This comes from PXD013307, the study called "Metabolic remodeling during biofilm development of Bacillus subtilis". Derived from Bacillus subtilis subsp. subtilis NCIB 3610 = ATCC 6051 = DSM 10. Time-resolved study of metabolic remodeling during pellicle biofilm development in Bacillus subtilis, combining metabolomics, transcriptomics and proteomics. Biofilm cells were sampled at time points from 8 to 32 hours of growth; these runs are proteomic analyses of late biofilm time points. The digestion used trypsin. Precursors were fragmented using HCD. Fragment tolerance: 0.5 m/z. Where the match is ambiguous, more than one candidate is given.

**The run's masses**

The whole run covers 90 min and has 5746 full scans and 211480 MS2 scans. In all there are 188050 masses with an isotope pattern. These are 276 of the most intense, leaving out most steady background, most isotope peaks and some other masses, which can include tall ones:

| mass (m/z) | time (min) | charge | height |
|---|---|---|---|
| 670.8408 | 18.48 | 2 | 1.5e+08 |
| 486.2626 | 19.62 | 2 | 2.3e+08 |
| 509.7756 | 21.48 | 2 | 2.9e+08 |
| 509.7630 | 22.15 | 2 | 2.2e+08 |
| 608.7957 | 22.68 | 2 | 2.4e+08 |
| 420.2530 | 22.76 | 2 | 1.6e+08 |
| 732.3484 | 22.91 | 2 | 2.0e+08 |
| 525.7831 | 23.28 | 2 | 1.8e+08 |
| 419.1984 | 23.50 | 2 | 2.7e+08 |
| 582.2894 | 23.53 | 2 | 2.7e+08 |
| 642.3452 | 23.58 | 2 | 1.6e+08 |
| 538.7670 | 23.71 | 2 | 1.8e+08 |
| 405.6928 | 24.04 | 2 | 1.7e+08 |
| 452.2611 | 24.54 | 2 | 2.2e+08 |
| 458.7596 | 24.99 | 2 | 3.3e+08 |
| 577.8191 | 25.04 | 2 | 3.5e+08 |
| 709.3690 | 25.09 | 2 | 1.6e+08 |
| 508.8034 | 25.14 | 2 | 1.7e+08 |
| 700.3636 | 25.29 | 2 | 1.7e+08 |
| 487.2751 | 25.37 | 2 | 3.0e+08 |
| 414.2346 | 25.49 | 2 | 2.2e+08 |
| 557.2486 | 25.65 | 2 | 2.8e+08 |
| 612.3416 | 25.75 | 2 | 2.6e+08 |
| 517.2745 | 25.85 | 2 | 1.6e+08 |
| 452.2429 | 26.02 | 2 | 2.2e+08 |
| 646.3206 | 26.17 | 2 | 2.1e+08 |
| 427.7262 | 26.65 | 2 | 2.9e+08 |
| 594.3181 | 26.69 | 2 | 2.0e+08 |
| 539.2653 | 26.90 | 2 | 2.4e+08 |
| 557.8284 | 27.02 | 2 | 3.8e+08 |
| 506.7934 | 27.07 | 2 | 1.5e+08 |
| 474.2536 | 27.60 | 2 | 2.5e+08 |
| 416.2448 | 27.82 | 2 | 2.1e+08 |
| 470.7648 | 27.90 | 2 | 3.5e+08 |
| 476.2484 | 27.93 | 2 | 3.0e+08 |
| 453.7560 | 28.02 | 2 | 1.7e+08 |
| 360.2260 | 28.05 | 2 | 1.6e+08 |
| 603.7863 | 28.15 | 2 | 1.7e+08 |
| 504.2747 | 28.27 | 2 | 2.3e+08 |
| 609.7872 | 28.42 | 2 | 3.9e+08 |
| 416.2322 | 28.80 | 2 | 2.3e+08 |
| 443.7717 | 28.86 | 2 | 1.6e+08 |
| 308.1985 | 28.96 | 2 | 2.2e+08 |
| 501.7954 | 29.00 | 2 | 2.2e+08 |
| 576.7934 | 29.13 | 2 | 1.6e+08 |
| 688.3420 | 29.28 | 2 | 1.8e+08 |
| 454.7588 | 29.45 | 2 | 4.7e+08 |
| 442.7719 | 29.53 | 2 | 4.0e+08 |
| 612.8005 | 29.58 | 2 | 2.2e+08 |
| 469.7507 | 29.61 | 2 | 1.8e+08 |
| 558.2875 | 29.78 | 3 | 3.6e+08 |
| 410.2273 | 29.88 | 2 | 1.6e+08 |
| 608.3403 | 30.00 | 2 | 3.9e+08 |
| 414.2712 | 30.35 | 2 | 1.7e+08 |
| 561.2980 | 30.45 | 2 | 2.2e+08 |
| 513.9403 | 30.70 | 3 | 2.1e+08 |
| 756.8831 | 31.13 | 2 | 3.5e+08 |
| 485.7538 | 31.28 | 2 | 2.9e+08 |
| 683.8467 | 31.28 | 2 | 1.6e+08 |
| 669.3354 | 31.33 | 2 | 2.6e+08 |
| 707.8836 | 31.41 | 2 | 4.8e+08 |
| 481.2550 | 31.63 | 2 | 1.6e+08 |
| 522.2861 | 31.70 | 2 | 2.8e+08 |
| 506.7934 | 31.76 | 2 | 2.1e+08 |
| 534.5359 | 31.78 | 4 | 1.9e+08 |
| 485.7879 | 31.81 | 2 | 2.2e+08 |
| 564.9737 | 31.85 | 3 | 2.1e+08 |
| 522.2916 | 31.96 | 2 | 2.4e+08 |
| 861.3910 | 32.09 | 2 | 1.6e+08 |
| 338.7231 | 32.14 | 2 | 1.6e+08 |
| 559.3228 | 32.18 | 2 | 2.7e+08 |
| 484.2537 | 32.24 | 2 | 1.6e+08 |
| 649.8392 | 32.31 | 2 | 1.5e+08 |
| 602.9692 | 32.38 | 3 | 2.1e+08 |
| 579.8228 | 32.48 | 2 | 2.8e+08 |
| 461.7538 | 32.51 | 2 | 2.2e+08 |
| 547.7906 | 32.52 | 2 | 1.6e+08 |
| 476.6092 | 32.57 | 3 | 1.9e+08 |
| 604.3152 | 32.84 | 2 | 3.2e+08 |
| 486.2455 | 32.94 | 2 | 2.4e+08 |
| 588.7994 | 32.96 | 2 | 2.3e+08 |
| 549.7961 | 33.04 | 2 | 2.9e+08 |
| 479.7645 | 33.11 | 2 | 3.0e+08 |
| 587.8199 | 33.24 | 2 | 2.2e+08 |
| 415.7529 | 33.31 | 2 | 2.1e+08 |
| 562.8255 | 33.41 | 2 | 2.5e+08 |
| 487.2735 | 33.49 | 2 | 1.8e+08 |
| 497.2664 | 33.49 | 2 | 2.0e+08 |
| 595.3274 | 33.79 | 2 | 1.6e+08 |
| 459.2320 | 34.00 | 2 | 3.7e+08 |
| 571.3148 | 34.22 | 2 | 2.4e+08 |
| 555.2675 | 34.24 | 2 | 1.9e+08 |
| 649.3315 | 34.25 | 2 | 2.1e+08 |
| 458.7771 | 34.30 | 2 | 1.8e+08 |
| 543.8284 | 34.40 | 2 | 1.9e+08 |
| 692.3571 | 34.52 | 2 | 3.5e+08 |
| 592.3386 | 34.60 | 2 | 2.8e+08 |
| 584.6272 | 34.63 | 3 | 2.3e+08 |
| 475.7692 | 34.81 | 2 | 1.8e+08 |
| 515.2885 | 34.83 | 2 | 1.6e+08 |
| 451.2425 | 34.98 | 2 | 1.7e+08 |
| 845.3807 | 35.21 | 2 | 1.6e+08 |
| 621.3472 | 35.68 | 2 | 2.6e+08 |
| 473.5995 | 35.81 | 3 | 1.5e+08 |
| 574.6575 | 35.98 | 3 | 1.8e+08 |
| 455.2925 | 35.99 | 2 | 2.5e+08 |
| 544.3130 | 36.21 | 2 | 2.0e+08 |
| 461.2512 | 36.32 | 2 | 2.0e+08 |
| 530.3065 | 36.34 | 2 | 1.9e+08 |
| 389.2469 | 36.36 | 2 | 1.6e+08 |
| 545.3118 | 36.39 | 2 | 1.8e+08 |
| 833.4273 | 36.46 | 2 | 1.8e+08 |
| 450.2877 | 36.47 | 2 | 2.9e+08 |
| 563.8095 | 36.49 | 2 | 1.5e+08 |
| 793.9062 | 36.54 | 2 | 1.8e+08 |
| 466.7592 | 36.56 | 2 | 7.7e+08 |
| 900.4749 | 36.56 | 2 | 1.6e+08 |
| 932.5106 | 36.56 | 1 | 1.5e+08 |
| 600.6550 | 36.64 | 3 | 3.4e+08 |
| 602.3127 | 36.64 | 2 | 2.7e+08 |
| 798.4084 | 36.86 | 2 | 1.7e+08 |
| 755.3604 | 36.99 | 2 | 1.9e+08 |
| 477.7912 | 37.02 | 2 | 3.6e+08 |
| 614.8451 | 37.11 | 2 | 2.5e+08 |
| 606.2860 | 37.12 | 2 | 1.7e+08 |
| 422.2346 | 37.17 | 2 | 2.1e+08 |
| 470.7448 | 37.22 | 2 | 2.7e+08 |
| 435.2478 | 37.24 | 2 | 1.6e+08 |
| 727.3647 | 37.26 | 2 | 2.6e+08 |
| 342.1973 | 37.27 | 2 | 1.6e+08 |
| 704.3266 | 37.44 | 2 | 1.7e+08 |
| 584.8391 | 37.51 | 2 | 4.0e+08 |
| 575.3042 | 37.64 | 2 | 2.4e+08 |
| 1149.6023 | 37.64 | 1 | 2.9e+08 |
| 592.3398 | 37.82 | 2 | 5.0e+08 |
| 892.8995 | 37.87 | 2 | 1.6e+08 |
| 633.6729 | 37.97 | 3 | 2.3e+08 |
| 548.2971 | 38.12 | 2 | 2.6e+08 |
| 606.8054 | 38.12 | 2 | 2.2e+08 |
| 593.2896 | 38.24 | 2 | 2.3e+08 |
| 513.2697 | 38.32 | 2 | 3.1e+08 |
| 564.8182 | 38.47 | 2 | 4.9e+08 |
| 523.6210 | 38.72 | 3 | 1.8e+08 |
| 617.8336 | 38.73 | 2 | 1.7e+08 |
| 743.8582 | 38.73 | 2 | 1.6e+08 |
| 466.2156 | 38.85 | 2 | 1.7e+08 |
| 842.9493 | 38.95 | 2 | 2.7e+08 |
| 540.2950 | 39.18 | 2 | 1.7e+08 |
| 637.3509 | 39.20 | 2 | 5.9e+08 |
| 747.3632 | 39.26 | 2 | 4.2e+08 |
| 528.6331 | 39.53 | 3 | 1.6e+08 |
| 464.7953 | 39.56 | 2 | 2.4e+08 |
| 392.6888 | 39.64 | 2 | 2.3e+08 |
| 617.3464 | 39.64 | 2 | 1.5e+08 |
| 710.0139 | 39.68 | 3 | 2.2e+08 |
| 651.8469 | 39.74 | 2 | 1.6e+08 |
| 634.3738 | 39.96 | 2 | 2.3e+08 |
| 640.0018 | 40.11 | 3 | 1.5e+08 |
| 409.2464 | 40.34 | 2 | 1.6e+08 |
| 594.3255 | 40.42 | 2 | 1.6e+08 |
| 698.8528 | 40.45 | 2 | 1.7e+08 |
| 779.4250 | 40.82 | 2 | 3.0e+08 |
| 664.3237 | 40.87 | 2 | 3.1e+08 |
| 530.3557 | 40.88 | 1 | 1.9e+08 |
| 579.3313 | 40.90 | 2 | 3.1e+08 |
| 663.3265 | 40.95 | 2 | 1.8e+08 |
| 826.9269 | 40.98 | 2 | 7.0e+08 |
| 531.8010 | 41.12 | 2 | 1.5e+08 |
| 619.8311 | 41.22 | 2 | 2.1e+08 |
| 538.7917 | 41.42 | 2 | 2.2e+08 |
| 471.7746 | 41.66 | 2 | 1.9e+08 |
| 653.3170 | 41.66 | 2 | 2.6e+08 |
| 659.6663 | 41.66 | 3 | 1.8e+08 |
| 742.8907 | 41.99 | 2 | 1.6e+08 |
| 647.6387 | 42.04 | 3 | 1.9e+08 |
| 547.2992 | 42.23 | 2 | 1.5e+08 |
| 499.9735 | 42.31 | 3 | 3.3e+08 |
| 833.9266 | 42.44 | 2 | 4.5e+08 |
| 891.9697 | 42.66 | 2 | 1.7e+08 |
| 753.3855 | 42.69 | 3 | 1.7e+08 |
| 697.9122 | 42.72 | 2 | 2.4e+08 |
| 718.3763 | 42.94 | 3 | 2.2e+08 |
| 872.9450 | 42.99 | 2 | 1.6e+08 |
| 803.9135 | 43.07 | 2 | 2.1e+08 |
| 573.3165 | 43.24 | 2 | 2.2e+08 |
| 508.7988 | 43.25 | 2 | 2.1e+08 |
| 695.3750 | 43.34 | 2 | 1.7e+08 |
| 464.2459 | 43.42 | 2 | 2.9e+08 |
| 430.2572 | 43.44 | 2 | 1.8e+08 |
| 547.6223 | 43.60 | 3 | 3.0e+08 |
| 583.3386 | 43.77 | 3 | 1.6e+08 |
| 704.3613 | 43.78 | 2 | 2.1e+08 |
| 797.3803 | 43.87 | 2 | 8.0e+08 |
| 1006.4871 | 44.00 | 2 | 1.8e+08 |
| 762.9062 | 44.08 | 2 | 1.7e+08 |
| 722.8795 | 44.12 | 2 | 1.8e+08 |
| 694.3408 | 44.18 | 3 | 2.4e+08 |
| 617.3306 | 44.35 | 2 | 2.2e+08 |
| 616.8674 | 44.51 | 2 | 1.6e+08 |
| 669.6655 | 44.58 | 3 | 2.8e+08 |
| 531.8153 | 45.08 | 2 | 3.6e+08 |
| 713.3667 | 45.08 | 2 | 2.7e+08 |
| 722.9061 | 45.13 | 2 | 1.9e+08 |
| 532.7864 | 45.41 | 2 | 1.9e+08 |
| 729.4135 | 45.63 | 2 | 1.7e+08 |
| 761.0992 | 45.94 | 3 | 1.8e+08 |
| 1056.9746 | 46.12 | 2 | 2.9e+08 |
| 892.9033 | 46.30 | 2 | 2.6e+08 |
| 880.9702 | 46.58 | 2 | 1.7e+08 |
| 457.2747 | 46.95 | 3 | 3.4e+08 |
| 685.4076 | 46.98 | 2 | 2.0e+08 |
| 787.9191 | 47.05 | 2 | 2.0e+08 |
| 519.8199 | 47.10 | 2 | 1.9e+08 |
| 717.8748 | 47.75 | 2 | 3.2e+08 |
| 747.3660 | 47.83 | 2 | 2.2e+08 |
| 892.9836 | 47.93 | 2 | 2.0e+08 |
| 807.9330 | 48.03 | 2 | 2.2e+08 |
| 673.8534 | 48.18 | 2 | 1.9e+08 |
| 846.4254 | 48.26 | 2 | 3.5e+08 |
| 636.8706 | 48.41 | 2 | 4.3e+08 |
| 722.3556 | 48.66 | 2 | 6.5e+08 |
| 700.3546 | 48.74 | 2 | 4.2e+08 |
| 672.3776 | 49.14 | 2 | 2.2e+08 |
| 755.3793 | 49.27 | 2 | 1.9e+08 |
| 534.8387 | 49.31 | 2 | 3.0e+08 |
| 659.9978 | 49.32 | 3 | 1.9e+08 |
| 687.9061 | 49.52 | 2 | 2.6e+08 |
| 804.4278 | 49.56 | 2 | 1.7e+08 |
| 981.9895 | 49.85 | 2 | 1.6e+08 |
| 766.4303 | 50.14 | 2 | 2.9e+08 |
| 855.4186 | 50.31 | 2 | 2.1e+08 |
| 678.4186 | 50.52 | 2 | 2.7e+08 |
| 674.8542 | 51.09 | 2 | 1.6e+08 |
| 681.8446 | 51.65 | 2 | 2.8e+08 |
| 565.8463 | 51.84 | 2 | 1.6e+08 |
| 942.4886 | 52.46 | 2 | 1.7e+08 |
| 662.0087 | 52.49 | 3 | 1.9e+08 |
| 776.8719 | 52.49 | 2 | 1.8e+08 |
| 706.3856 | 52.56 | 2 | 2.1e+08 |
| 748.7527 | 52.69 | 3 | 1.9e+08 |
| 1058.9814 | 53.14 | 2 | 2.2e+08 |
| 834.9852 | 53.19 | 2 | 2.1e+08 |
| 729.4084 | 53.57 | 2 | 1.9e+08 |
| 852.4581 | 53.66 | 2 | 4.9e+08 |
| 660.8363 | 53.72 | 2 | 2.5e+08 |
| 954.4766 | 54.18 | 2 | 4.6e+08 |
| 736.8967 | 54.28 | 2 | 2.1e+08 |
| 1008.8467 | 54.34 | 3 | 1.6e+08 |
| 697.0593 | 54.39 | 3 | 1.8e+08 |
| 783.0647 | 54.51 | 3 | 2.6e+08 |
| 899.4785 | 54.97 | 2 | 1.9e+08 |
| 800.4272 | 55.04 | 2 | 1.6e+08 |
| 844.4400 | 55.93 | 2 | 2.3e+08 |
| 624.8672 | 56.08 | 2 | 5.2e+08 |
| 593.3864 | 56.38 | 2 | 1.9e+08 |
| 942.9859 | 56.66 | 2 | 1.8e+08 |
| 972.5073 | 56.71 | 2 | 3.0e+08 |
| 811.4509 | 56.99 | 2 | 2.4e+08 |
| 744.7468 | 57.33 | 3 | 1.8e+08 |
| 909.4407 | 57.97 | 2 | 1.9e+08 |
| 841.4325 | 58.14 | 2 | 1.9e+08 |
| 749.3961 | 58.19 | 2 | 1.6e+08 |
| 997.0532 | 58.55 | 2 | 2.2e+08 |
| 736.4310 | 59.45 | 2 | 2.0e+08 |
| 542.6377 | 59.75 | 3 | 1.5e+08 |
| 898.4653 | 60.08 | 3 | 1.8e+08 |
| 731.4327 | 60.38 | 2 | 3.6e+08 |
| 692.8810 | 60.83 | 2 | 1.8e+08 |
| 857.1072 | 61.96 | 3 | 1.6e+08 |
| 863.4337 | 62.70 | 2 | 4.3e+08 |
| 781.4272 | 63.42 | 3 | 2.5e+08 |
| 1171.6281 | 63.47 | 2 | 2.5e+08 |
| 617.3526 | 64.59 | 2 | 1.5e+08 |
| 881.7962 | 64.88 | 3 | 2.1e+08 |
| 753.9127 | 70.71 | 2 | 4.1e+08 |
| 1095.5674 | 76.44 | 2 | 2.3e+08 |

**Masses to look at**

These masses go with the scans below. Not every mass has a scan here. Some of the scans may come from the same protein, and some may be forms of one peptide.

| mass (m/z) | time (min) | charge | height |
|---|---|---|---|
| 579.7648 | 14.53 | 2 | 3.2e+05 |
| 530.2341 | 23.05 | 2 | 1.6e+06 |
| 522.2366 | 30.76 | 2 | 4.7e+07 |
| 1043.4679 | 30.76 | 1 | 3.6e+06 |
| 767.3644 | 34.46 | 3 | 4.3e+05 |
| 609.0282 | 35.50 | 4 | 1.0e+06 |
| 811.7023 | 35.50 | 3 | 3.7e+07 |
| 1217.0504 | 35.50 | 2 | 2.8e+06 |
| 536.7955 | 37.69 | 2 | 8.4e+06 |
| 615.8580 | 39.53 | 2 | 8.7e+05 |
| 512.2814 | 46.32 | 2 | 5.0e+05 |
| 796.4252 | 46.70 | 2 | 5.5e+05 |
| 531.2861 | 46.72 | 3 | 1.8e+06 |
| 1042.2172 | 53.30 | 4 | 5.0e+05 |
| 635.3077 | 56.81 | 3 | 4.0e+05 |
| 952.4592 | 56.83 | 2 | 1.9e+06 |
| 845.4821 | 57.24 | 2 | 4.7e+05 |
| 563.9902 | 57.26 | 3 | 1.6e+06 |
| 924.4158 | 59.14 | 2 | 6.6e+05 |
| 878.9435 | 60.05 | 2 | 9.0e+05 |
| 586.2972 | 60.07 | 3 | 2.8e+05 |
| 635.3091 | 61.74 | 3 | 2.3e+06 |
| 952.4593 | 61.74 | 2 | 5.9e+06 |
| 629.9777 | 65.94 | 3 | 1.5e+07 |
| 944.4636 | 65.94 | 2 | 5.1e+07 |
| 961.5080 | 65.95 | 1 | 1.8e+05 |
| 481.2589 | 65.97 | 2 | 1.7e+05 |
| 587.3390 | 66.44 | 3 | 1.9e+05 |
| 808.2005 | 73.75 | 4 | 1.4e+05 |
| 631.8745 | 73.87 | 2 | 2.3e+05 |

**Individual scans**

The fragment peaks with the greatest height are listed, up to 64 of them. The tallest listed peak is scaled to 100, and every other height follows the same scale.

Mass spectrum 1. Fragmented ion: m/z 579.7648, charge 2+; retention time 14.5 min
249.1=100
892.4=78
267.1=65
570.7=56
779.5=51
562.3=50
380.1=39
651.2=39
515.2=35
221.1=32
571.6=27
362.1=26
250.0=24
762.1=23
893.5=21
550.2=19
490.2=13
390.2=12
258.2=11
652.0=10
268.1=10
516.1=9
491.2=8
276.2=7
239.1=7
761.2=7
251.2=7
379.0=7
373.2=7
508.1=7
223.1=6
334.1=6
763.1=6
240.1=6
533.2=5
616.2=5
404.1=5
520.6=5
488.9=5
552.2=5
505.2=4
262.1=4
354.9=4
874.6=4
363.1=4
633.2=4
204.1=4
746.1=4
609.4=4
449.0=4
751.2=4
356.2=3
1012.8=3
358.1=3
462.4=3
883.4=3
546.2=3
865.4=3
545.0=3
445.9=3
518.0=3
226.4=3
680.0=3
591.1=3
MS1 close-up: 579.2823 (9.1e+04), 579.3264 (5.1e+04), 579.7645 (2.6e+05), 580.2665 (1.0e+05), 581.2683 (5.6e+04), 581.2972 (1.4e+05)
First choice: EHLQTC(+57.02)NEK
Assignment confidence: near certain, 99%
Protein: Chemotaxis protein CheA (cheA, P29072)
Peak identities:
y2 276.2
y3 390.2
y4 550.2
y5 651.2
y6 779.5
y7 892.4
y8^2 515.2
b2 267.1
b3 380.1
b4 508.1
b5 609.4
b7 883.4
y2-H2O 258.2
y3-NH3 373.2
y4-NH3 533.2
y5-H2O 633.2
y6-H2O 761.2
b2-H2O 249.1
b3-H2O 362.1
b4-H2O 490.2
b6-H2O 751.2
a2 239.1
prec-H2O^2 570.7
b3-H2O isotope 363.1
y5 isotope 652.0
y7 isotope 893.5

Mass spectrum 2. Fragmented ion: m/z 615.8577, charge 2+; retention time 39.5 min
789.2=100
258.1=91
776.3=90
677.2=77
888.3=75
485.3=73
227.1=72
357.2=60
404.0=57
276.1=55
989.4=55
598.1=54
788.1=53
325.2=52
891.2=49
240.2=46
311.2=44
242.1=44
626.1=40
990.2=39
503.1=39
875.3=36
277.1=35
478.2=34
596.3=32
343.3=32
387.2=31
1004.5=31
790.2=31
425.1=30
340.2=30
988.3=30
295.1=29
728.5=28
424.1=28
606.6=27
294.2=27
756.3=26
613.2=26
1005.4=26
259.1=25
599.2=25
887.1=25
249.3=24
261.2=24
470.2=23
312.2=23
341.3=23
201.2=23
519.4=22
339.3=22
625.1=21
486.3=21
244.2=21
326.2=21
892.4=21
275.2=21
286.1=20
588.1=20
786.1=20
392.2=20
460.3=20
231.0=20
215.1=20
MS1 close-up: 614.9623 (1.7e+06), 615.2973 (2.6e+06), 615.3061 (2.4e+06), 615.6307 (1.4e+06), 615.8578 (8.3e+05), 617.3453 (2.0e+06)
First choice: ILLYDQPLQK
Assignment confidence: near certain, 99%
Protein: Putative HMP/thiamine import ATP-binding protein YkoD (ykoD, O34362)
Peak identities:
y2 275.2
y4 485.3
y5 613.2
y7 891.2
y8 1004.5
b2 227.1
b3 340.2
b4 503.1
y6 or b6-H2O 728.5
prec-H2O^2 606.6
y4 isotope 486.3
y7 isotope 892.4

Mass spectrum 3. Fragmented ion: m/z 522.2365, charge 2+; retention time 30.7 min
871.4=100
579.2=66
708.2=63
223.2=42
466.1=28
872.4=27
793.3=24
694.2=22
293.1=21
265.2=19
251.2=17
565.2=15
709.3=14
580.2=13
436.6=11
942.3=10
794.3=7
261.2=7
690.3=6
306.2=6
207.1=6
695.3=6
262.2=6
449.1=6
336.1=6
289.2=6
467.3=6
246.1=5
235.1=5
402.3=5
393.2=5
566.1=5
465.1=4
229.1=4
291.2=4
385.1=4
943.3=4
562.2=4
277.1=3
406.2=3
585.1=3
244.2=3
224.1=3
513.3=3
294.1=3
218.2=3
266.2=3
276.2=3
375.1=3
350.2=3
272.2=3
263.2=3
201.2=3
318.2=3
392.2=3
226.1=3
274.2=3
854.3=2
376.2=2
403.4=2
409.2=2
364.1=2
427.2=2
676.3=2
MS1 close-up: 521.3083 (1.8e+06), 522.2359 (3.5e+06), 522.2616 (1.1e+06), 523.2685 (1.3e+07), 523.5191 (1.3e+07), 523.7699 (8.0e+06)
First choice: TAYELC(+57.02)MR
Assignment confidence: near certain, 99%
Protein: Antilisterial bacteriocin subtilosin biosynthesis protein AlbA (albA, P71011)
Peak identities:
y2 306.2
y3 466.1
y4 579.2
y5 708.2
y6 871.4
y6^2 436.6
y7 942.3
b3 336.1
b4 465.1
y3-NH3 449.1
y4-NH3 562.2
y5-H2O 690.3
y6-NH3 854.3
b3-H2O 318.2
y4 isotope 580.2
y5 isotope 709.3
y6 isotope 872.4
y7 isotope 943.3

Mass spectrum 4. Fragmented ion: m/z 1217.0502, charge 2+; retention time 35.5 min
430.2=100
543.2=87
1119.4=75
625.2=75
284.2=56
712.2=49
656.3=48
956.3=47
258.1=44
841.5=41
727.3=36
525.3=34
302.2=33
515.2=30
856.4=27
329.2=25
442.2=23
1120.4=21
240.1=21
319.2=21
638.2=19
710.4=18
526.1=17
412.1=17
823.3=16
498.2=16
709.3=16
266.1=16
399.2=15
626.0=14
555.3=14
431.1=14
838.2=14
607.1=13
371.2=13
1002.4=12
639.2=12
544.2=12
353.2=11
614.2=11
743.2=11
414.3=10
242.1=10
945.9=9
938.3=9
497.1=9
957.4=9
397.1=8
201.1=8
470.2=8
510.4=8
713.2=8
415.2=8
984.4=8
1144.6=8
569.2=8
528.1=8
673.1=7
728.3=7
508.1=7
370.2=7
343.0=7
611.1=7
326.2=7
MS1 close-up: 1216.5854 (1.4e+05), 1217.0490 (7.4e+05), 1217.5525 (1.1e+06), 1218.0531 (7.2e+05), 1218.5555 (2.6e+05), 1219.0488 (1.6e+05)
First choice: TAEQILAEQC(+57.02)AVYDESPEDHK
Assignment confidence: near certain, 99%
Protein: Antilisterial bacteriocin subtilosin biosynthesis protein AlbA (albA, P71011)
Peak identities:
y2 284.2
y3 399.2
y4 528.1
y5 625.2
y6 712.2
y7 841.5
y8 956.3
y9 1119.4
y16^2 945.9
y17^2 1002.4
b3 302.2
b4 430.2
b5 543.2
b6 656.3
b7 727.3
b8 856.4
b9 984.4
b10 1144.6
y2-H2O 266.1
y7-H2O 823.3
y8-H2O 938.3
b4-H2O 412.1
b5-H2O 525.3
b7-H2O 709.3
b7-NH3 710.4
a5 515.2
b4 isotope 431.1
b5 isotope 544.2
y5 isotope 626.0
y6 isotope 713.2
b7 isotope 728.3
y8 isotope 957.4
y9 isotope 1120.4

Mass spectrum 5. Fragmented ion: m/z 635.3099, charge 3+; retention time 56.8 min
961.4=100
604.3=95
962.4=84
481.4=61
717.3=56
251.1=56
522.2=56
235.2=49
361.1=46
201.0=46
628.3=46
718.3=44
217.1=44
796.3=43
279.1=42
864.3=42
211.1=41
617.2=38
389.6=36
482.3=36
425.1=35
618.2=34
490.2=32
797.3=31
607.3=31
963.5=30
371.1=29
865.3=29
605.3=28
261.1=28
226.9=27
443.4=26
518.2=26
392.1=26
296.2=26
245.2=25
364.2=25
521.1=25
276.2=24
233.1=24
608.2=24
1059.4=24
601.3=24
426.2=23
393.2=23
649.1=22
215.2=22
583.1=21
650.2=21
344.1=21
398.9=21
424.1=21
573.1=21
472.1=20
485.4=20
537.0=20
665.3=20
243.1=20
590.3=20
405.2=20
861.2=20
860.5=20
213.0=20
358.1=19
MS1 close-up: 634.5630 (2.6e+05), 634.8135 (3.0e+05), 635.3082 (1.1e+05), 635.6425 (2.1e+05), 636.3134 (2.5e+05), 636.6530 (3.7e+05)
First choice: MFIEQM(+15.99)FPFINESVR
Assignment confidence: very likely, 90%
Also possible: M(+15.99)FIEQMFPFINESVR (long shot, 10%)
Protein: Antilisterial bacteriocin subtilosin biosynthesis protein AlbA (albA, P71011)
Peak identities under the best match:
y3 361.1
y4 490.2
y5 604.3
y6 717.3
y7 864.3
y8 961.4
y8^2 481.4
y10^2 628.3
b2 279.1
b3 392.1
b4 521.1
b6 796.3
a2 251.1
a3 364.2
b2-H2O or b4^2 261.1
y5 isotope 605.3

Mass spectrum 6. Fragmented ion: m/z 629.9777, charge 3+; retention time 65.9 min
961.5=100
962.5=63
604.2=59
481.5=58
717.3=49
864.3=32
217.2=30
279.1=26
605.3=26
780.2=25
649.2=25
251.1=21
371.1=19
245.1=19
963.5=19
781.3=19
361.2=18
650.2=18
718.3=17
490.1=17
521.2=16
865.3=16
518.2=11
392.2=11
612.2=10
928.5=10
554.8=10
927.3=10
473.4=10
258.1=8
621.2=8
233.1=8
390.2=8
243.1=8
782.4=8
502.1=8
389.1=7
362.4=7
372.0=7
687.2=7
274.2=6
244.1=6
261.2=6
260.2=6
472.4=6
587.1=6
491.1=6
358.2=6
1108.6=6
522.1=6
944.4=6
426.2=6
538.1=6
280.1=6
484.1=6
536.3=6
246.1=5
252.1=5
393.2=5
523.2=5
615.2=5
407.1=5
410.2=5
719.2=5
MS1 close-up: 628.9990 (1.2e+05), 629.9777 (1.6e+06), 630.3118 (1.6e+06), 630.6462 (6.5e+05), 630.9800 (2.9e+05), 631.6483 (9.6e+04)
Compared with scan 5, the neutral mass is about 16.00 Da lighter. The peaks in common include scan 5's b4, y3, y4, y5, y6, y7, y8 and y8^2. Moved by the same mass: scan 5's b6 to 780.2.
First choice: MFIEQMFPFINESVR
Assignment confidence: near certain, 99%
Protein: Antilisterial bacteriocin subtilosin biosynthesis protein AlbA (albA, P71011)
Peak identities:
y2 274.2
y3 361.2
y4 490.1
y5 604.2
y6 717.3
y7 864.3
y8 961.5
y8^2 481.5
y9 1108.6
y9^2 554.8
b2 279.1
b3 392.2
b4 521.2
b5 649.2
b6 780.2
b7 927.3
y8-NH3 944.4
a2 251.1
a5 621.2
y4 isotope 491.1
b4 isotope 522.1
y5 isotope 605.3
y6 isotope 718.3
y7 isotope 865.3
y8 isotope 962.5

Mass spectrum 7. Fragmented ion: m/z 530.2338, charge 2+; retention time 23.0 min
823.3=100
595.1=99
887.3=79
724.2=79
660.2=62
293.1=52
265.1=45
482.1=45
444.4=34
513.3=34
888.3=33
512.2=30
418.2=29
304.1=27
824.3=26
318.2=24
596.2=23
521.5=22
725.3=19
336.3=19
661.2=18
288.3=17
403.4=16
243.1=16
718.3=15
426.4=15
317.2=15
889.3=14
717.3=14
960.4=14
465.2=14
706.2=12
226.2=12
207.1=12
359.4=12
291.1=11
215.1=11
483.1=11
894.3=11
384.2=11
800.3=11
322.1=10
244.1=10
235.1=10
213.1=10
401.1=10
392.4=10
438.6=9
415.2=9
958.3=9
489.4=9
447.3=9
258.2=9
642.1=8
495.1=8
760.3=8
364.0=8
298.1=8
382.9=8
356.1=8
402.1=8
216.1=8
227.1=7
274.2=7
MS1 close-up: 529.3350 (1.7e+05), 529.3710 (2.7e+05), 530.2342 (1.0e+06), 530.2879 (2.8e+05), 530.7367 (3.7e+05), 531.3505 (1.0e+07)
Relative to scan 3, the neutral mass is about 15.99 Da heavier. The peaks in common include scan 3's b4. Shifted by that mass: scan 3's y2 to 322.1, y3 to 482.1, y4 to 595.1, y5 to 724.2, y6 to 887.3.
First choice: TAYELC(+57.02)M(+15.99)R
Assignment confidence: near certain, 99%
Protein: Antilisterial bacteriocin subtilosin biosynthesis protein AlbA (albA, P71011)
Peak identities:
y2 322.1
y3 482.1
y4 595.1
y4^2 298.1
y5 724.2
y6 887.3
y6^2 444.4
y7 958.3
b4 465.2
y2-H2O 304.1
y5-H2O 706.2
y3 isotope 483.1
y4 isotope 596.2
y5 isotope 725.3
y6 isotope 888.3

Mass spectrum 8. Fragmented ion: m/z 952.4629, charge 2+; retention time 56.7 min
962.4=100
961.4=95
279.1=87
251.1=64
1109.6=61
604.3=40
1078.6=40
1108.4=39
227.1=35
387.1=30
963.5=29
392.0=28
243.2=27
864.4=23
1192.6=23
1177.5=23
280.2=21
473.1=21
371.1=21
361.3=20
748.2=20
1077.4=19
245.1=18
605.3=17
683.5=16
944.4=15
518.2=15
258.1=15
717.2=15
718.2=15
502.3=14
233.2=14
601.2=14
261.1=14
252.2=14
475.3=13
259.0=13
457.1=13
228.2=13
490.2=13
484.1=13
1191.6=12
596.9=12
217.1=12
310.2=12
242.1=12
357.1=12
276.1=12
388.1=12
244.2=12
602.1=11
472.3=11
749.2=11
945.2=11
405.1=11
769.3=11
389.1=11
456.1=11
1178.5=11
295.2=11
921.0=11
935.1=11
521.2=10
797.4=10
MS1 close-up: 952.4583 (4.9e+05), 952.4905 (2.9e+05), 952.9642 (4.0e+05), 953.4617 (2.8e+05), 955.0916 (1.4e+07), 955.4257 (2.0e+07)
The same neutral mass as scan 5, at another charge and at about the same time. Shared peaks include scan 5's b3, b4, y3, y4, y5, y6, y7 and y8.
First choice: MFIEQM(+15.99)FPFINESVR
Assignment confidence: near certain, 99%
Protein: Antilisterial bacteriocin subtilosin biosynthesis protein AlbA (albA, P71011)
Peak identities:
y3 361.3
y4 490.2
y5 604.3
y6 717.2
y7 864.4
y8 961.4
y9 1108.4
b2 279.1
b3 392.0
b4 521.2
b2-H2O 261.1
a2 251.1
y5 isotope 605.3

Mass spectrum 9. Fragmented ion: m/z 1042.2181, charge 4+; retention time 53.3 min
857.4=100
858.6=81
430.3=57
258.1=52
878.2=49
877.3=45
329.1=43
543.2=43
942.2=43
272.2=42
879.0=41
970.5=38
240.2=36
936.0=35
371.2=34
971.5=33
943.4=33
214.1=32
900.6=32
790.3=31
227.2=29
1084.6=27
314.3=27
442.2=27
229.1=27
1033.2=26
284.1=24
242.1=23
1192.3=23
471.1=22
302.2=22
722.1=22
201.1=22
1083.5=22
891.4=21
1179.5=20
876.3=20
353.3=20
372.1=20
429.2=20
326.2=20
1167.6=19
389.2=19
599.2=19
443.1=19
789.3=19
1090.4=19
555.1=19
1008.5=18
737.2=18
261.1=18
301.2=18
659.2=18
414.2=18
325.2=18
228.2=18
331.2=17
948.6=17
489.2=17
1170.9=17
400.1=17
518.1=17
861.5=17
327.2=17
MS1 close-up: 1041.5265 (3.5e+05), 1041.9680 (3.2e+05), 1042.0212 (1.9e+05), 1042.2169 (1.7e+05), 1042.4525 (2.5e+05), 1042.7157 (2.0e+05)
First choice: TAEQILAEQC(+57.02)AVYDESPEDHKDWYYDMLNM(+15.99)LQNK picked at isotope +2
Assignment confidence: long shot, 25%
Also possible: TAEQILAEQC(+57.02)AVYDESPEDHKDWYYDM(+15.99)LNMLQNK picked at isotope +2 (long shot, 20%); TAEQILAEQC(+57.02)AVYDESPEDHKDWYYDMLN(+0.98)M(+15.99)LQNK picked at isotope +1 (long shot, 15%)
Protein: Antilisterial bacteriocin subtilosin biosynthesis protein AlbA (albA, P71011), if the peptide is right
Peak identities under the best match:
y2 261.1
y3 389.2
y5^2 325.2
y7 876.3
b3 302.2
b4 430.3
b5 543.2
y3-H2O 371.2
b3-H2O 284.1

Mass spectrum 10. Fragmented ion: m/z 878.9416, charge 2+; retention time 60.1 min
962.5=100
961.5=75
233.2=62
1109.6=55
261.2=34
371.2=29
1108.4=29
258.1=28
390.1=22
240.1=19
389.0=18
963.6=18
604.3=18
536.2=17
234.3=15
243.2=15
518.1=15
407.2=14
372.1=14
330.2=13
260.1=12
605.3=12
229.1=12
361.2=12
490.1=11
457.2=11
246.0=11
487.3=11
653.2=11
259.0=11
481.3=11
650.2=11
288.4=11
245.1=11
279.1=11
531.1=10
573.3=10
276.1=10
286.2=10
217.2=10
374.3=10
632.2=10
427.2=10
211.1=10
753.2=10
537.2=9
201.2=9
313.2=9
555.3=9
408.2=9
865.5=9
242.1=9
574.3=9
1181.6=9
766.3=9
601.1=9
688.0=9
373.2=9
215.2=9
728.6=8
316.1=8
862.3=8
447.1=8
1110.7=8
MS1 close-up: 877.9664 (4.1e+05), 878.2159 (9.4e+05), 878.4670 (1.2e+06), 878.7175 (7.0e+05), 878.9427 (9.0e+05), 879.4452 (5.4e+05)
Compared with scan 6, the neutral mass is about 131.04 Da lighter. The peaks in common include scan 6's y3, y4, y5, y8, y8^2 and y9. Shifted by that mass: scan 6's b3 to 261.2 (b2 here), b4 to 390.1 (b3 here), b5 to 518.1 (b4 here).
First choice: FIEQMFPFINESVR
Assignment confidence: near certain, 99%
Protein: Antilisterial bacteriocin subtilosin biosynthesis protein AlbA (albA, P71011)
Peak identities:
y3 361.2
y4 490.1
y5 604.3
y8 961.5
y8^2 481.3
y9 1108.4
b2 261.2
b3 390.1
b4 518.1
b2-H2O 243.2
b5-NH3 632.2
a2 233.2

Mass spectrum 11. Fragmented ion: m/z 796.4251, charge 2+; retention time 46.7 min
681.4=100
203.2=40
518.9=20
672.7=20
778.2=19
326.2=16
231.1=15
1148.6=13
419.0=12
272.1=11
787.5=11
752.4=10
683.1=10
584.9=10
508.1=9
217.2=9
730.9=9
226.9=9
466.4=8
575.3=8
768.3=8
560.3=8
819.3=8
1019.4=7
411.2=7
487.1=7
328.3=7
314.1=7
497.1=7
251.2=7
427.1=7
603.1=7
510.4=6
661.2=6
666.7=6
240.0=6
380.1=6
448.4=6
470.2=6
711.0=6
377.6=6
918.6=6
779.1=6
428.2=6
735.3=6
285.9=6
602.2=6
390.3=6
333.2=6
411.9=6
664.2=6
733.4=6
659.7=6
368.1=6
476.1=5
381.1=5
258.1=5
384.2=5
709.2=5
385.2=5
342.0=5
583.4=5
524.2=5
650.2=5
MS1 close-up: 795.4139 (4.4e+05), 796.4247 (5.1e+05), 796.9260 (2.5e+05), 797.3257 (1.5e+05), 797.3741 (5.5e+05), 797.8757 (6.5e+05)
First choice: MVPVETVFNRFPR
Assignment confidence: near certain, 99%
Protein: Chemotaxis protein CheA (cheA, P29072)
Peak identities:
y2 272.1
y4 575.3
y8^2 518.9
y9^2 583.4
y11^2 681.4
y12^2 730.9
b2 231.1
b3 328.3
b4 427.1
y6-NH3 819.3
y8-NH3 1019.4
y9-NH3 1148.6
a2 203.2
y6^2 or y3 419.0
prec-H2O^2 787.5

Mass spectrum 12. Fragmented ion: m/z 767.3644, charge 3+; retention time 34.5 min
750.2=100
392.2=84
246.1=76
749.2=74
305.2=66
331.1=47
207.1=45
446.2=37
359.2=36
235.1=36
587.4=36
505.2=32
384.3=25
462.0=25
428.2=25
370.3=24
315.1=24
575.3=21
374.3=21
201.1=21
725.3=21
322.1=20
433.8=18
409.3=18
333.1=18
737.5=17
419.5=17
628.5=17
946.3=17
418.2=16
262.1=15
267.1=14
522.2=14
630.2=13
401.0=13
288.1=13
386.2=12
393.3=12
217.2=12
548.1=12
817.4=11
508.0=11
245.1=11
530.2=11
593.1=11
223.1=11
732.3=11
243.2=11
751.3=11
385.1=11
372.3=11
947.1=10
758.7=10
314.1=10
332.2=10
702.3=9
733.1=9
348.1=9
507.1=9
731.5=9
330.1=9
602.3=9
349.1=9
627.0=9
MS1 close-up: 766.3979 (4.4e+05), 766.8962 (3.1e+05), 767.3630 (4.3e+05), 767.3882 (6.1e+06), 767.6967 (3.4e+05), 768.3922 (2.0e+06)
First choice: AYHSGNHVFIEVEDDGAGLNR
Assignment confidence: near certain, 99%
Protein: Chemotaxis protein CheA (cheA, P29072)
Peak identities:
y5 530.2
y6 587.4
y7 702.3
y8 817.4
y9 946.3
b2 235.1
b3 372.3
b6 630.2
b8^2 433.8
b11^2 628.5
b2-H2O 217.2
b7-H2O 749.2
a2 207.1
b7^2 or y3-H2O 384.3
y9 isotope 947.1

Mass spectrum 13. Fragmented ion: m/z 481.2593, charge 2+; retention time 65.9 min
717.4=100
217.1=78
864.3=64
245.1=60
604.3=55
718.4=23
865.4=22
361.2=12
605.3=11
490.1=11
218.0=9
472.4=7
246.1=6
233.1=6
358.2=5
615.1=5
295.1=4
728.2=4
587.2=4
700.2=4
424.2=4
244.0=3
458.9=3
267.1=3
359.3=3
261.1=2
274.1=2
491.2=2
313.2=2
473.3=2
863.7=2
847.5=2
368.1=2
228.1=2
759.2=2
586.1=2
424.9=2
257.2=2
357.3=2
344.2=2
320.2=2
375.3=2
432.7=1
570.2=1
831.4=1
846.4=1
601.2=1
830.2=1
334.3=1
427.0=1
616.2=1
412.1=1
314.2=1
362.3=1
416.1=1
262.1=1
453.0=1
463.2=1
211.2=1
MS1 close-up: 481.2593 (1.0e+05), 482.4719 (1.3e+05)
Relative to scan 10, this peptide measures about 795.36 Da lighter. The peaks in common include that scan's y3, y4 and y5.
First choice: PFINESVR
Assignment confidence: near certain, 99%
Protein: Antilisterial bacteriocin subtilosin biosynthesis protein AlbA (albA, P71011)
Peak identities:
y2 274.1
y3 361.2
y4 490.1
y5 604.3
y6 717.4
y7 864.3
b2 245.1
b3 358.2
y5-NH3 587.2
a2 217.1
y3 isotope 362.3
y4 isotope 491.2
y5 isotope 605.3
y6 isotope 718.4
y7 isotope 865.4

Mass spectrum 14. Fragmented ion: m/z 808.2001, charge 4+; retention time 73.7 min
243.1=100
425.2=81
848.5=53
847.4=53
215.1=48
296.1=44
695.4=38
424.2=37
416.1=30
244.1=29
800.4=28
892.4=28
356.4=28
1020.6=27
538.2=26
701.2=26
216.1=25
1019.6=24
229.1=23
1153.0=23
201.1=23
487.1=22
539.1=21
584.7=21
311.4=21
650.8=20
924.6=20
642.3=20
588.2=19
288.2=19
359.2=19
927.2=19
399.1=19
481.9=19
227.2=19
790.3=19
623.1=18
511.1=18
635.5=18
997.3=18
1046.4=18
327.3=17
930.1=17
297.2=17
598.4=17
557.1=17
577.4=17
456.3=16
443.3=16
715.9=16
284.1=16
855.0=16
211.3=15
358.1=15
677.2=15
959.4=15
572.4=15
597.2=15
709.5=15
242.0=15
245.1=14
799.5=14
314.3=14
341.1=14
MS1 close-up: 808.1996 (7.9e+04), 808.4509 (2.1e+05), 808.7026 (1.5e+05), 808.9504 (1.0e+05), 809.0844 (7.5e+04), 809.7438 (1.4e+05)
First choice: IELSIIGAETELDRTVIDEIGDPLVHLIR
Assignment confidence: very likely, 90%
Protein: Chemotaxis protein CheA (cheA, P29072)
Peak identities:
y2 288.2
y3^2 201.1
y7 847.4
y7^2 424.2
y8^2 481.9
y9 1019.6
y20^2 1153.0
b2 243.1
b4 443.3
b4-H2O 425.2
a2 215.1
y4 or b5-H2O 538.2

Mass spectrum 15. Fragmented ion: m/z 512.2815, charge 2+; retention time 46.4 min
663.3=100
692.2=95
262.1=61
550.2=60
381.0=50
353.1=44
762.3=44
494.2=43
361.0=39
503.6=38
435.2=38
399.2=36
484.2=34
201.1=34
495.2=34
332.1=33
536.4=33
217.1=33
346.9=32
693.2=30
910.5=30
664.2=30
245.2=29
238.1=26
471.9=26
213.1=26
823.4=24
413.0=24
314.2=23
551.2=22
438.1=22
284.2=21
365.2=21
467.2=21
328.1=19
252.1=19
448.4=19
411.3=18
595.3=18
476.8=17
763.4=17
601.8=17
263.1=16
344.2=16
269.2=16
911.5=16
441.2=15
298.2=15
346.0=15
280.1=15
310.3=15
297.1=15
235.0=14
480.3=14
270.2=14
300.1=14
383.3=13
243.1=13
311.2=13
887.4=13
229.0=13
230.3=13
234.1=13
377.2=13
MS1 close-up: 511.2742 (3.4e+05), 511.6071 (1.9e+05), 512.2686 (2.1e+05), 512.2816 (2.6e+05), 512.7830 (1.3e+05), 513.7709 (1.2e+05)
First choice: LSMPFTLSK
Assignment confidence: near certain, 99%
Protein: Putative HMP/thiamine import ATP-binding protein YkoD (ykoD, O34362)
Peak identities:
y2 234.1
y5 595.3
y5^2 298.2
y6 692.2
y6^2 346.9
y7 823.4
y8 910.5
b2 201.1
b3 332.1
b3-H2O 314.2
prec-H2O^2 503.6
y6 isotope 693.2
y8 isotope 911.5

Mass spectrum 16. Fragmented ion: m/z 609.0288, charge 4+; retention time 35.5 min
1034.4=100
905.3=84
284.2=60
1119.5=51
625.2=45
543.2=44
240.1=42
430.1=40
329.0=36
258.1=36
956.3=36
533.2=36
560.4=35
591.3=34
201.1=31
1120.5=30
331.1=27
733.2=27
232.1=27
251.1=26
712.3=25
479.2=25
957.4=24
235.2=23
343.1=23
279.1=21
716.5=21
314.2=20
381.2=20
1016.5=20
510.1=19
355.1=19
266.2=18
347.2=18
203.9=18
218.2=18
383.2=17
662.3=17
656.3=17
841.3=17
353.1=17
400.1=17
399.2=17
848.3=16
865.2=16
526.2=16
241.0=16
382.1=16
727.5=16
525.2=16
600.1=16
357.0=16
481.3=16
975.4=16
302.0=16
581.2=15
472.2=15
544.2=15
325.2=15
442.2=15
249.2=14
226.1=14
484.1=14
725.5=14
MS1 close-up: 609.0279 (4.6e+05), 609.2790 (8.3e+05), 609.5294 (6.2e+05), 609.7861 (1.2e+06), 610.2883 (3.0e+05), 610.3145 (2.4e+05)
The same neutral mass as scan 4, in a different charge state and at about the same time. Recurring here: scan 4's b7, y2, y3, y5, y6, y7, y8 and y9.
First choice: TAEQILAEQC(+57.02)AVYDESPEDHK
Assignment confidence: near certain, 99%
Protein: Antilisterial bacteriocin subtilosin biosynthesis protein AlbA (albA, P71011)
Peak identities:
y2 284.2
y3 399.2
y5 625.2
y6 712.3
y7 841.3
y8 956.3
y9 1119.5
y9^2 560.4
y12^2 725.5
b3 302.0
b4 430.1
b5 543.2
b6 656.3
b7 727.5
b16^2 905.3
y3-H2O 381.2
b5-NH3 526.2
b5 isotope 544.2
y8 isotope 957.4
y9 isotope 1120.5

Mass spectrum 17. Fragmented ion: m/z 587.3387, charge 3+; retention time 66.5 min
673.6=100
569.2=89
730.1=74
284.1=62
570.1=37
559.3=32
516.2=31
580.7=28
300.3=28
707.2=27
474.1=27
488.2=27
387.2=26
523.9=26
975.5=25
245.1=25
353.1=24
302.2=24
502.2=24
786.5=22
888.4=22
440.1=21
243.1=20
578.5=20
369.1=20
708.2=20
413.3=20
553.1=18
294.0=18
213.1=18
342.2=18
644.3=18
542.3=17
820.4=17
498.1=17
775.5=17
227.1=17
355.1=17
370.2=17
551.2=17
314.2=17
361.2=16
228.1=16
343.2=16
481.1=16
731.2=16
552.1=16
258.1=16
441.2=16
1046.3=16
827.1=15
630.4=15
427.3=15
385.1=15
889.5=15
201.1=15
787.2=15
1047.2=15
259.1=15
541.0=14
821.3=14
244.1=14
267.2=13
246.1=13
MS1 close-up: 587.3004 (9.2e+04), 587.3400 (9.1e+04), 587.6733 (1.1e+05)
First choice: STLLSVLASLMKPQSGK
Assignment confidence: near certain, 99%
Protein: Putative HMP/thiamine import ATP-binding protein YkoD (ykoD, O34362)
Peak identities:
y5 516.2
y6 644.3
y7 775.5
y8 888.4
y9 975.5
y9^2 488.2
y10^2 523.9
y13^2 673.6
y14^2 730.1
y15^2 786.5
b5 502.2
b11^2 559.3
b3-H2O 284.1
a4 or y11^3 387.2
y8 isotope 889.5

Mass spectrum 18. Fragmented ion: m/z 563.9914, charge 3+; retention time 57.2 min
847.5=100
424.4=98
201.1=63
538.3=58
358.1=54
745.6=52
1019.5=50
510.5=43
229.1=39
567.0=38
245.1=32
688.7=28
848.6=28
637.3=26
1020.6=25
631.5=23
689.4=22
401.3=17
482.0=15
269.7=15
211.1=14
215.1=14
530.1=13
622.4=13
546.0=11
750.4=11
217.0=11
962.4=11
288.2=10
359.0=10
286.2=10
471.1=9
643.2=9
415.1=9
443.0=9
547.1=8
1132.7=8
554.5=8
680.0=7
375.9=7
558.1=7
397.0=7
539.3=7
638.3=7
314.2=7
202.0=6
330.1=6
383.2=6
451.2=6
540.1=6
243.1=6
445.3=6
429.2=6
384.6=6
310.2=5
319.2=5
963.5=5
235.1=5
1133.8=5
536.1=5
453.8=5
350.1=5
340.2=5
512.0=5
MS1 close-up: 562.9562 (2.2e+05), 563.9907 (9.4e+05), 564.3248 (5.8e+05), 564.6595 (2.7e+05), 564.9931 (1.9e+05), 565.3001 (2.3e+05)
Against scan 14, the neutral mass is about 1539.82 Da lighter. Shared peaks include that scan's y2, y7, y7^2, y8^2 and y9.
First choice: TVIDEIGDPLVHLIR
Assignment confidence: near certain, 99%
Protein: Chemotaxis protein CheA (cheA, P29072)
Peak identities:
y2 288.2
y3 401.3
y4 538.3
y4^2 269.7
y5 637.3
y5^2 319.2
y6 750.4
y6^2 375.9
y7 847.5
y7^2 424.4
y8 962.4
y8^2 482.0
y9 1019.5
y9^2 510.5
y10 1132.7
y10^2 567.0
y11^2 631.5
y12^2 688.7
y13^2 745.6
b2 201.1
b3 314.2
b4 429.2
b4^2 215.1
b9^2 471.1
y3-H2O 383.2
y11-H2O^2 622.4
y12-H2O^2 680.0
a3 286.2
y4 isotope 539.3
y5 isotope 638.3
y7 isotope 848.6
y8 isotope 963.5
y9 isotope 1020.6
y10 isotope 1133.8

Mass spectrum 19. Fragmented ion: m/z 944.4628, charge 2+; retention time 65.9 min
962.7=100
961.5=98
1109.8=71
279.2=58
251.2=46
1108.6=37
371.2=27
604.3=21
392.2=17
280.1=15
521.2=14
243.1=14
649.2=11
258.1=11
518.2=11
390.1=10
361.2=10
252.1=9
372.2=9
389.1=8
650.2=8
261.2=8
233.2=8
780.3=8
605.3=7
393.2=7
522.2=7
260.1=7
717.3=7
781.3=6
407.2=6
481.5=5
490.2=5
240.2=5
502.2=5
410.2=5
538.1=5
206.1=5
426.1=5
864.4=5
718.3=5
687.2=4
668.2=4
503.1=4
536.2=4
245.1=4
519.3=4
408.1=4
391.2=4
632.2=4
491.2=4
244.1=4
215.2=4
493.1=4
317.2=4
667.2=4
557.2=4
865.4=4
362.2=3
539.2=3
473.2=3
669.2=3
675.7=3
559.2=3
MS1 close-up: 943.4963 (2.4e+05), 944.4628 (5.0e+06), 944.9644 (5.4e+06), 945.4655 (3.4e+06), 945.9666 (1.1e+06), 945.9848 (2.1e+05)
The same neutral mass as scan 6, at another charge and at about the same time. The peaks in common include scan 6's b6, y3, y4, y5, y6, y7, y8 and y9.
First choice: MFIEQMFPFINESVR
Assignment confidence: near certain, 99%
Protein: Antilisterial bacteriocin subtilosin biosynthesis protein AlbA (albA, P71011)
Peak identities:
y3 361.2
y4 490.2
y5 604.3
y6 717.3
y7 864.4
y8 961.5
y9 1108.6
b2 279.2
b3 392.2
b4 521.2
b5 649.2
b6 780.3
y4-NH3 473.2
b2-H2O 261.2
b5-NH3 632.2
a2 251.2
a4 493.1
y3 isotope 362.2
y5 isotope 605.3

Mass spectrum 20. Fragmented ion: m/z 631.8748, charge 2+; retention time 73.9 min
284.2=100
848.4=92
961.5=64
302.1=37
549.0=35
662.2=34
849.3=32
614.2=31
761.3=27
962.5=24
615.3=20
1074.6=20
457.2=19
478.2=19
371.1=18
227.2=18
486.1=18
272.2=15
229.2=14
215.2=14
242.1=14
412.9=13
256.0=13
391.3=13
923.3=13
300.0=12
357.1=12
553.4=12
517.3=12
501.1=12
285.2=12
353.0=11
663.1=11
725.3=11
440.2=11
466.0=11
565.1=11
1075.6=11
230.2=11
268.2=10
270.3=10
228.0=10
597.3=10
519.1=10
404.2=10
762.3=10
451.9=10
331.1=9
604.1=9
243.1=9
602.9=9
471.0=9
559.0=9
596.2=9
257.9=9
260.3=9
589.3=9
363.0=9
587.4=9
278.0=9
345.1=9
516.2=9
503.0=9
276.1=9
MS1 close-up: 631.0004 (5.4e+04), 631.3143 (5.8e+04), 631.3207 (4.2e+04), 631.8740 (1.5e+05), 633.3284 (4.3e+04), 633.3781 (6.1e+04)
Against scan 17, the neutral mass is about 497.26 Da lighter. Moved by the same mass: that scan's y7 to 278.0 (y2 here), y8 to 391.3 (y3 here), y9 to 478.2 (y4 here).
First choice: STLLSVLASLMK
Assignment confidence: near certain, 99%
Protein: Putative HMP/thiamine import ATP-binding protein YkoD (ykoD, O34362)
Peak identities:
y2 278.0
y3 391.3
y4 478.2
y5 549.0
y6 662.2
y7 761.3
y8 848.4
y9 961.5
y10 1074.6
b3 302.1
b3-H2O 284.2
y6 isotope 663.1
y7 isotope 762.3
y8 isotope 849.3
y9 isotope 962.5
y10 isotope 1075.6

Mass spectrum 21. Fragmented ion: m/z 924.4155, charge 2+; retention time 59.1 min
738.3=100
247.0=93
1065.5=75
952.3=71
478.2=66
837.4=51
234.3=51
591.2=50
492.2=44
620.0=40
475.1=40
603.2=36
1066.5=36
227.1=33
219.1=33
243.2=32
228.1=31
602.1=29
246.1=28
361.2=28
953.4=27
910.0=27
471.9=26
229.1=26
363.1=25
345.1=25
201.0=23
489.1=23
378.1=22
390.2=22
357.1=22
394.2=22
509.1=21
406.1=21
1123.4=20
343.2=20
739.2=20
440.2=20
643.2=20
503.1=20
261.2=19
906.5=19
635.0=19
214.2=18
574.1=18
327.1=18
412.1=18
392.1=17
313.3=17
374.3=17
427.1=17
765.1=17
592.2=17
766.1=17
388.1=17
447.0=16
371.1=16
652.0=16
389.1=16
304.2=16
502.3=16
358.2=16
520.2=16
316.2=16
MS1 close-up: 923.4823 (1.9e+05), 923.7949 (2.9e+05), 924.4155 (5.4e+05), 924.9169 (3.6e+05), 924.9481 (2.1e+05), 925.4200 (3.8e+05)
First choice: MDMNQYLDVFIDESK
Assignment confidence: near certain, 99%
Protein: Chemotaxis protein CheA (cheA, P29072)
Peak identities:
y2 234.3
y3 363.1
y4 478.2
y5 591.2
y6 738.3
y7 837.4
y8 952.3
y9 1065.5
b2 247.0
b3 378.1
b4 492.2
y3-H2O 345.1
b4-NH3 475.1
b5-H2O 602.1
b5-NH3 603.2
a2 219.1
y5 isotope 592.2
y6 isotope 739.2
y8 isotope 953.4
y9 isotope 1066.5

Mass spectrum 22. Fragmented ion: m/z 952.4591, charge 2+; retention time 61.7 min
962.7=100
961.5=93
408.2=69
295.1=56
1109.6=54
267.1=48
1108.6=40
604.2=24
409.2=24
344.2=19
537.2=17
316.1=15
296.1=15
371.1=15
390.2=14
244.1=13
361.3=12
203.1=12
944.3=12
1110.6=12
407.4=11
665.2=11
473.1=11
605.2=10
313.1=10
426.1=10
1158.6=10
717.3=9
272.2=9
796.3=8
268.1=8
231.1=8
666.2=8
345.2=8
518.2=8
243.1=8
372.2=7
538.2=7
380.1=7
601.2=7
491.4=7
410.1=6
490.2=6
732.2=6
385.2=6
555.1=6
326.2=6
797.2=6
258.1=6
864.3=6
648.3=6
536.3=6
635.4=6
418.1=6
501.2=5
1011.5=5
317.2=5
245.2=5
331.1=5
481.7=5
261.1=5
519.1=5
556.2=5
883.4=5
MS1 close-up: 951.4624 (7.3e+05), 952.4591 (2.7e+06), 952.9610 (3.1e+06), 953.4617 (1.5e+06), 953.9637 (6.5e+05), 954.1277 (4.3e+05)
Same neutral mass as scan 5, at another charge, but 5 min later. A modification may sit on another residue here, which would move the fragments between the two sites. Shared peaks include that scan's b6, y3, y4, y5, y6 and y8.
First choice: M(+15.99)FIEQMFPFINESVR
Assignment confidence: near certain, 99%
Protein: Antilisterial bacteriocin subtilosin biosynthesis protein AlbA (albA, P71011)
Peak identities:
y3 361.3
y4 490.2
y5 604.2
y6 717.3
y8 961.5
y9 1108.6
b2 295.1
b3 408.2
b4 537.2
b5 665.2
b6 796.3
y3-NH3 344.2
y4-NH3 473.1
b3-H2O 390.2
b5-NH3 648.3
a2 267.1
a3 380.1
b3 isotope 409.2
b4 isotope 538.2
y5 isotope 605.2

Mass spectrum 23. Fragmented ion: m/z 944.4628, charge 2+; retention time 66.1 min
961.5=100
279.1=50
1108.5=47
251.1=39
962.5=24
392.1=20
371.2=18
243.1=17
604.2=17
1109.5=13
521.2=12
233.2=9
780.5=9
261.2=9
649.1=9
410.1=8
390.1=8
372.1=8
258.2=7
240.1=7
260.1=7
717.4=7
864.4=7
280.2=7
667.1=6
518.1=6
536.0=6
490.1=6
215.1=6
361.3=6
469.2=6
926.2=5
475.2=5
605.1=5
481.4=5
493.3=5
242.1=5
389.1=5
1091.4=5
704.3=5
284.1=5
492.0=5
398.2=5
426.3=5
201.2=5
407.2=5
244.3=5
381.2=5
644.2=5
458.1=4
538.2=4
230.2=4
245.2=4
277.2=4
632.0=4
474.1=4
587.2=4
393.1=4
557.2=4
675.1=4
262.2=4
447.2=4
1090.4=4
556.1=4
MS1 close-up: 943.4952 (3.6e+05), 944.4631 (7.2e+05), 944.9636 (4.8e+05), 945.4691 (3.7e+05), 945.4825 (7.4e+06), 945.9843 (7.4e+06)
Same precursor as scan 19 and at about the same time. The peaks in common include scan 19's b6, y3, y4, y5, y6, y7, y8 and y9.
First choice: MFIEQMFPFINESVR
Assignment confidence: near certain, 99%
Protein: Antilisterial bacteriocin subtilosin biosynthesis protein AlbA (albA, P71011)
Peak identities:
y3 361.3
y4 490.1
y5 604.2
y6 717.4
y7 864.4
y8 961.5
y8^2 481.4
y9 1108.5
b2 279.1
b3 392.1
b4 521.2
b5 649.1
b6 780.5
y5-NH3 587.2
b2-H2O 261.2
a2 251.1
b3 isotope 393.1
y5 isotope 605.1
y8 isotope 962.5
y9 isotope 1109.5

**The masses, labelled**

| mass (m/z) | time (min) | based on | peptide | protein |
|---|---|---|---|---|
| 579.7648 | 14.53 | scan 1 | EHLQTC(+57.02)NEK | cheA |
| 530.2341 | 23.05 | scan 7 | TAYELC(+57.02)M(+15.99)R | albA |
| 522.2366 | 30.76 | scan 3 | TAYELC(+57.02)MR | albA |
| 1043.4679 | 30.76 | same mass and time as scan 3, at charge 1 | TAYELC(+57.02)MR | albA |
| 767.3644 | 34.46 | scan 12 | AYHSGNHVFIEVEDDGAGLNR | cheA |
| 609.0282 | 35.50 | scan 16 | TAEQILAEQC(+57.02)AVYDESPEDHK | albA |
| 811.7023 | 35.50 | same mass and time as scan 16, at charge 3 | TAEQILAEQC(+57.02)AVYDESPEDHK | albA |
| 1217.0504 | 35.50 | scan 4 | TAEQILAEQC(+57.02)AVYDESPEDHK | albA |
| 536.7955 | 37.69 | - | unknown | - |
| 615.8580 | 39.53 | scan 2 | ILLYDQPLQK | ykoD |
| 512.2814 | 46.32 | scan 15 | LSMPFTLSK | ykoD |
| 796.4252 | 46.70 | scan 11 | MVPVETVFNRFPR | cheA |
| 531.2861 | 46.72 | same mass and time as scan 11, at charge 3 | MVPVETVFNRFPR | cheA |
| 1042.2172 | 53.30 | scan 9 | TAEQILAEQC(+57.02)AVYDESPEDHKDWYYDMLNM(+15.99)LQNK picked at isotope +2 (only a guess) | albA, if the peptide is right |
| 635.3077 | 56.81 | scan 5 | MFIEQM(+15.99)FPFINESVR (site uncertain) | albA |
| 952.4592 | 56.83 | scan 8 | MFIEQM(+15.99)FPFINESVR | albA |
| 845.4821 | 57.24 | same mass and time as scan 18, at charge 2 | TVIDEIGDPLVHLIR | cheA |
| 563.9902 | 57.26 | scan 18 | TVIDEIGDPLVHLIR | cheA |
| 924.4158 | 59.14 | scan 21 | MDMNQYLDVFIDESK | cheA |
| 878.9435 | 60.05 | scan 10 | FIEQMFPFINESVR | albA |
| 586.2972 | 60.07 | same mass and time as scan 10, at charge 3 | FIEQMFPFINESVR | albA |
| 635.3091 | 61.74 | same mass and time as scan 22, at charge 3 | M(+15.99)FIEQMFPFINESVR | albA |
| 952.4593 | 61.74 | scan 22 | M(+15.99)FIEQMFPFINESVR | albA |
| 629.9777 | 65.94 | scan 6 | MFIEQMFPFINESVR | albA |
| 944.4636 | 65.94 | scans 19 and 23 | MFIEQMFPFINESVR | albA |
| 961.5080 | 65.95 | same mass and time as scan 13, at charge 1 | PFINESVR | albA |
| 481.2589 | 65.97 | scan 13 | PFINESVR | albA |
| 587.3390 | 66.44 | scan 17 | STLLSVLASLMKPQSGK | ykoD |
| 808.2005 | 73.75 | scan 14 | IELSIIGAETELDRTVIDEIGDPLVHLIR | cheA |
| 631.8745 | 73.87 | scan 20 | STLLSVLASLMK | ykoD |

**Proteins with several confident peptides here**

- Scans 1, 11, 12, 14, 18 and 21: 6 peptides of Chemotaxis protein CheA (cheA, P29072). These scans cover residues 1-24, 354-366, 379-407 and 435-455 of its 672 residues.
- Scans 2, 15, 17 and 20: 4 peptides of Putative HMP/thiamine import ATP-binding protein YkoD (ykoD, O34362). These scans cover residues 262-270 and 334-360 of its 547 residues.
- Scans 3, 4, 5, 6, 7, 8, 10, 13, 16, 19, 22 and 23: 5 peptides of Antilisterial bacteriocin subtilosin biosynthesis protein AlbA (albA, P71011). These scans cover residues 1-15, 47-54 and 60-80 of its 448 residues. Scan 9 may belong here too.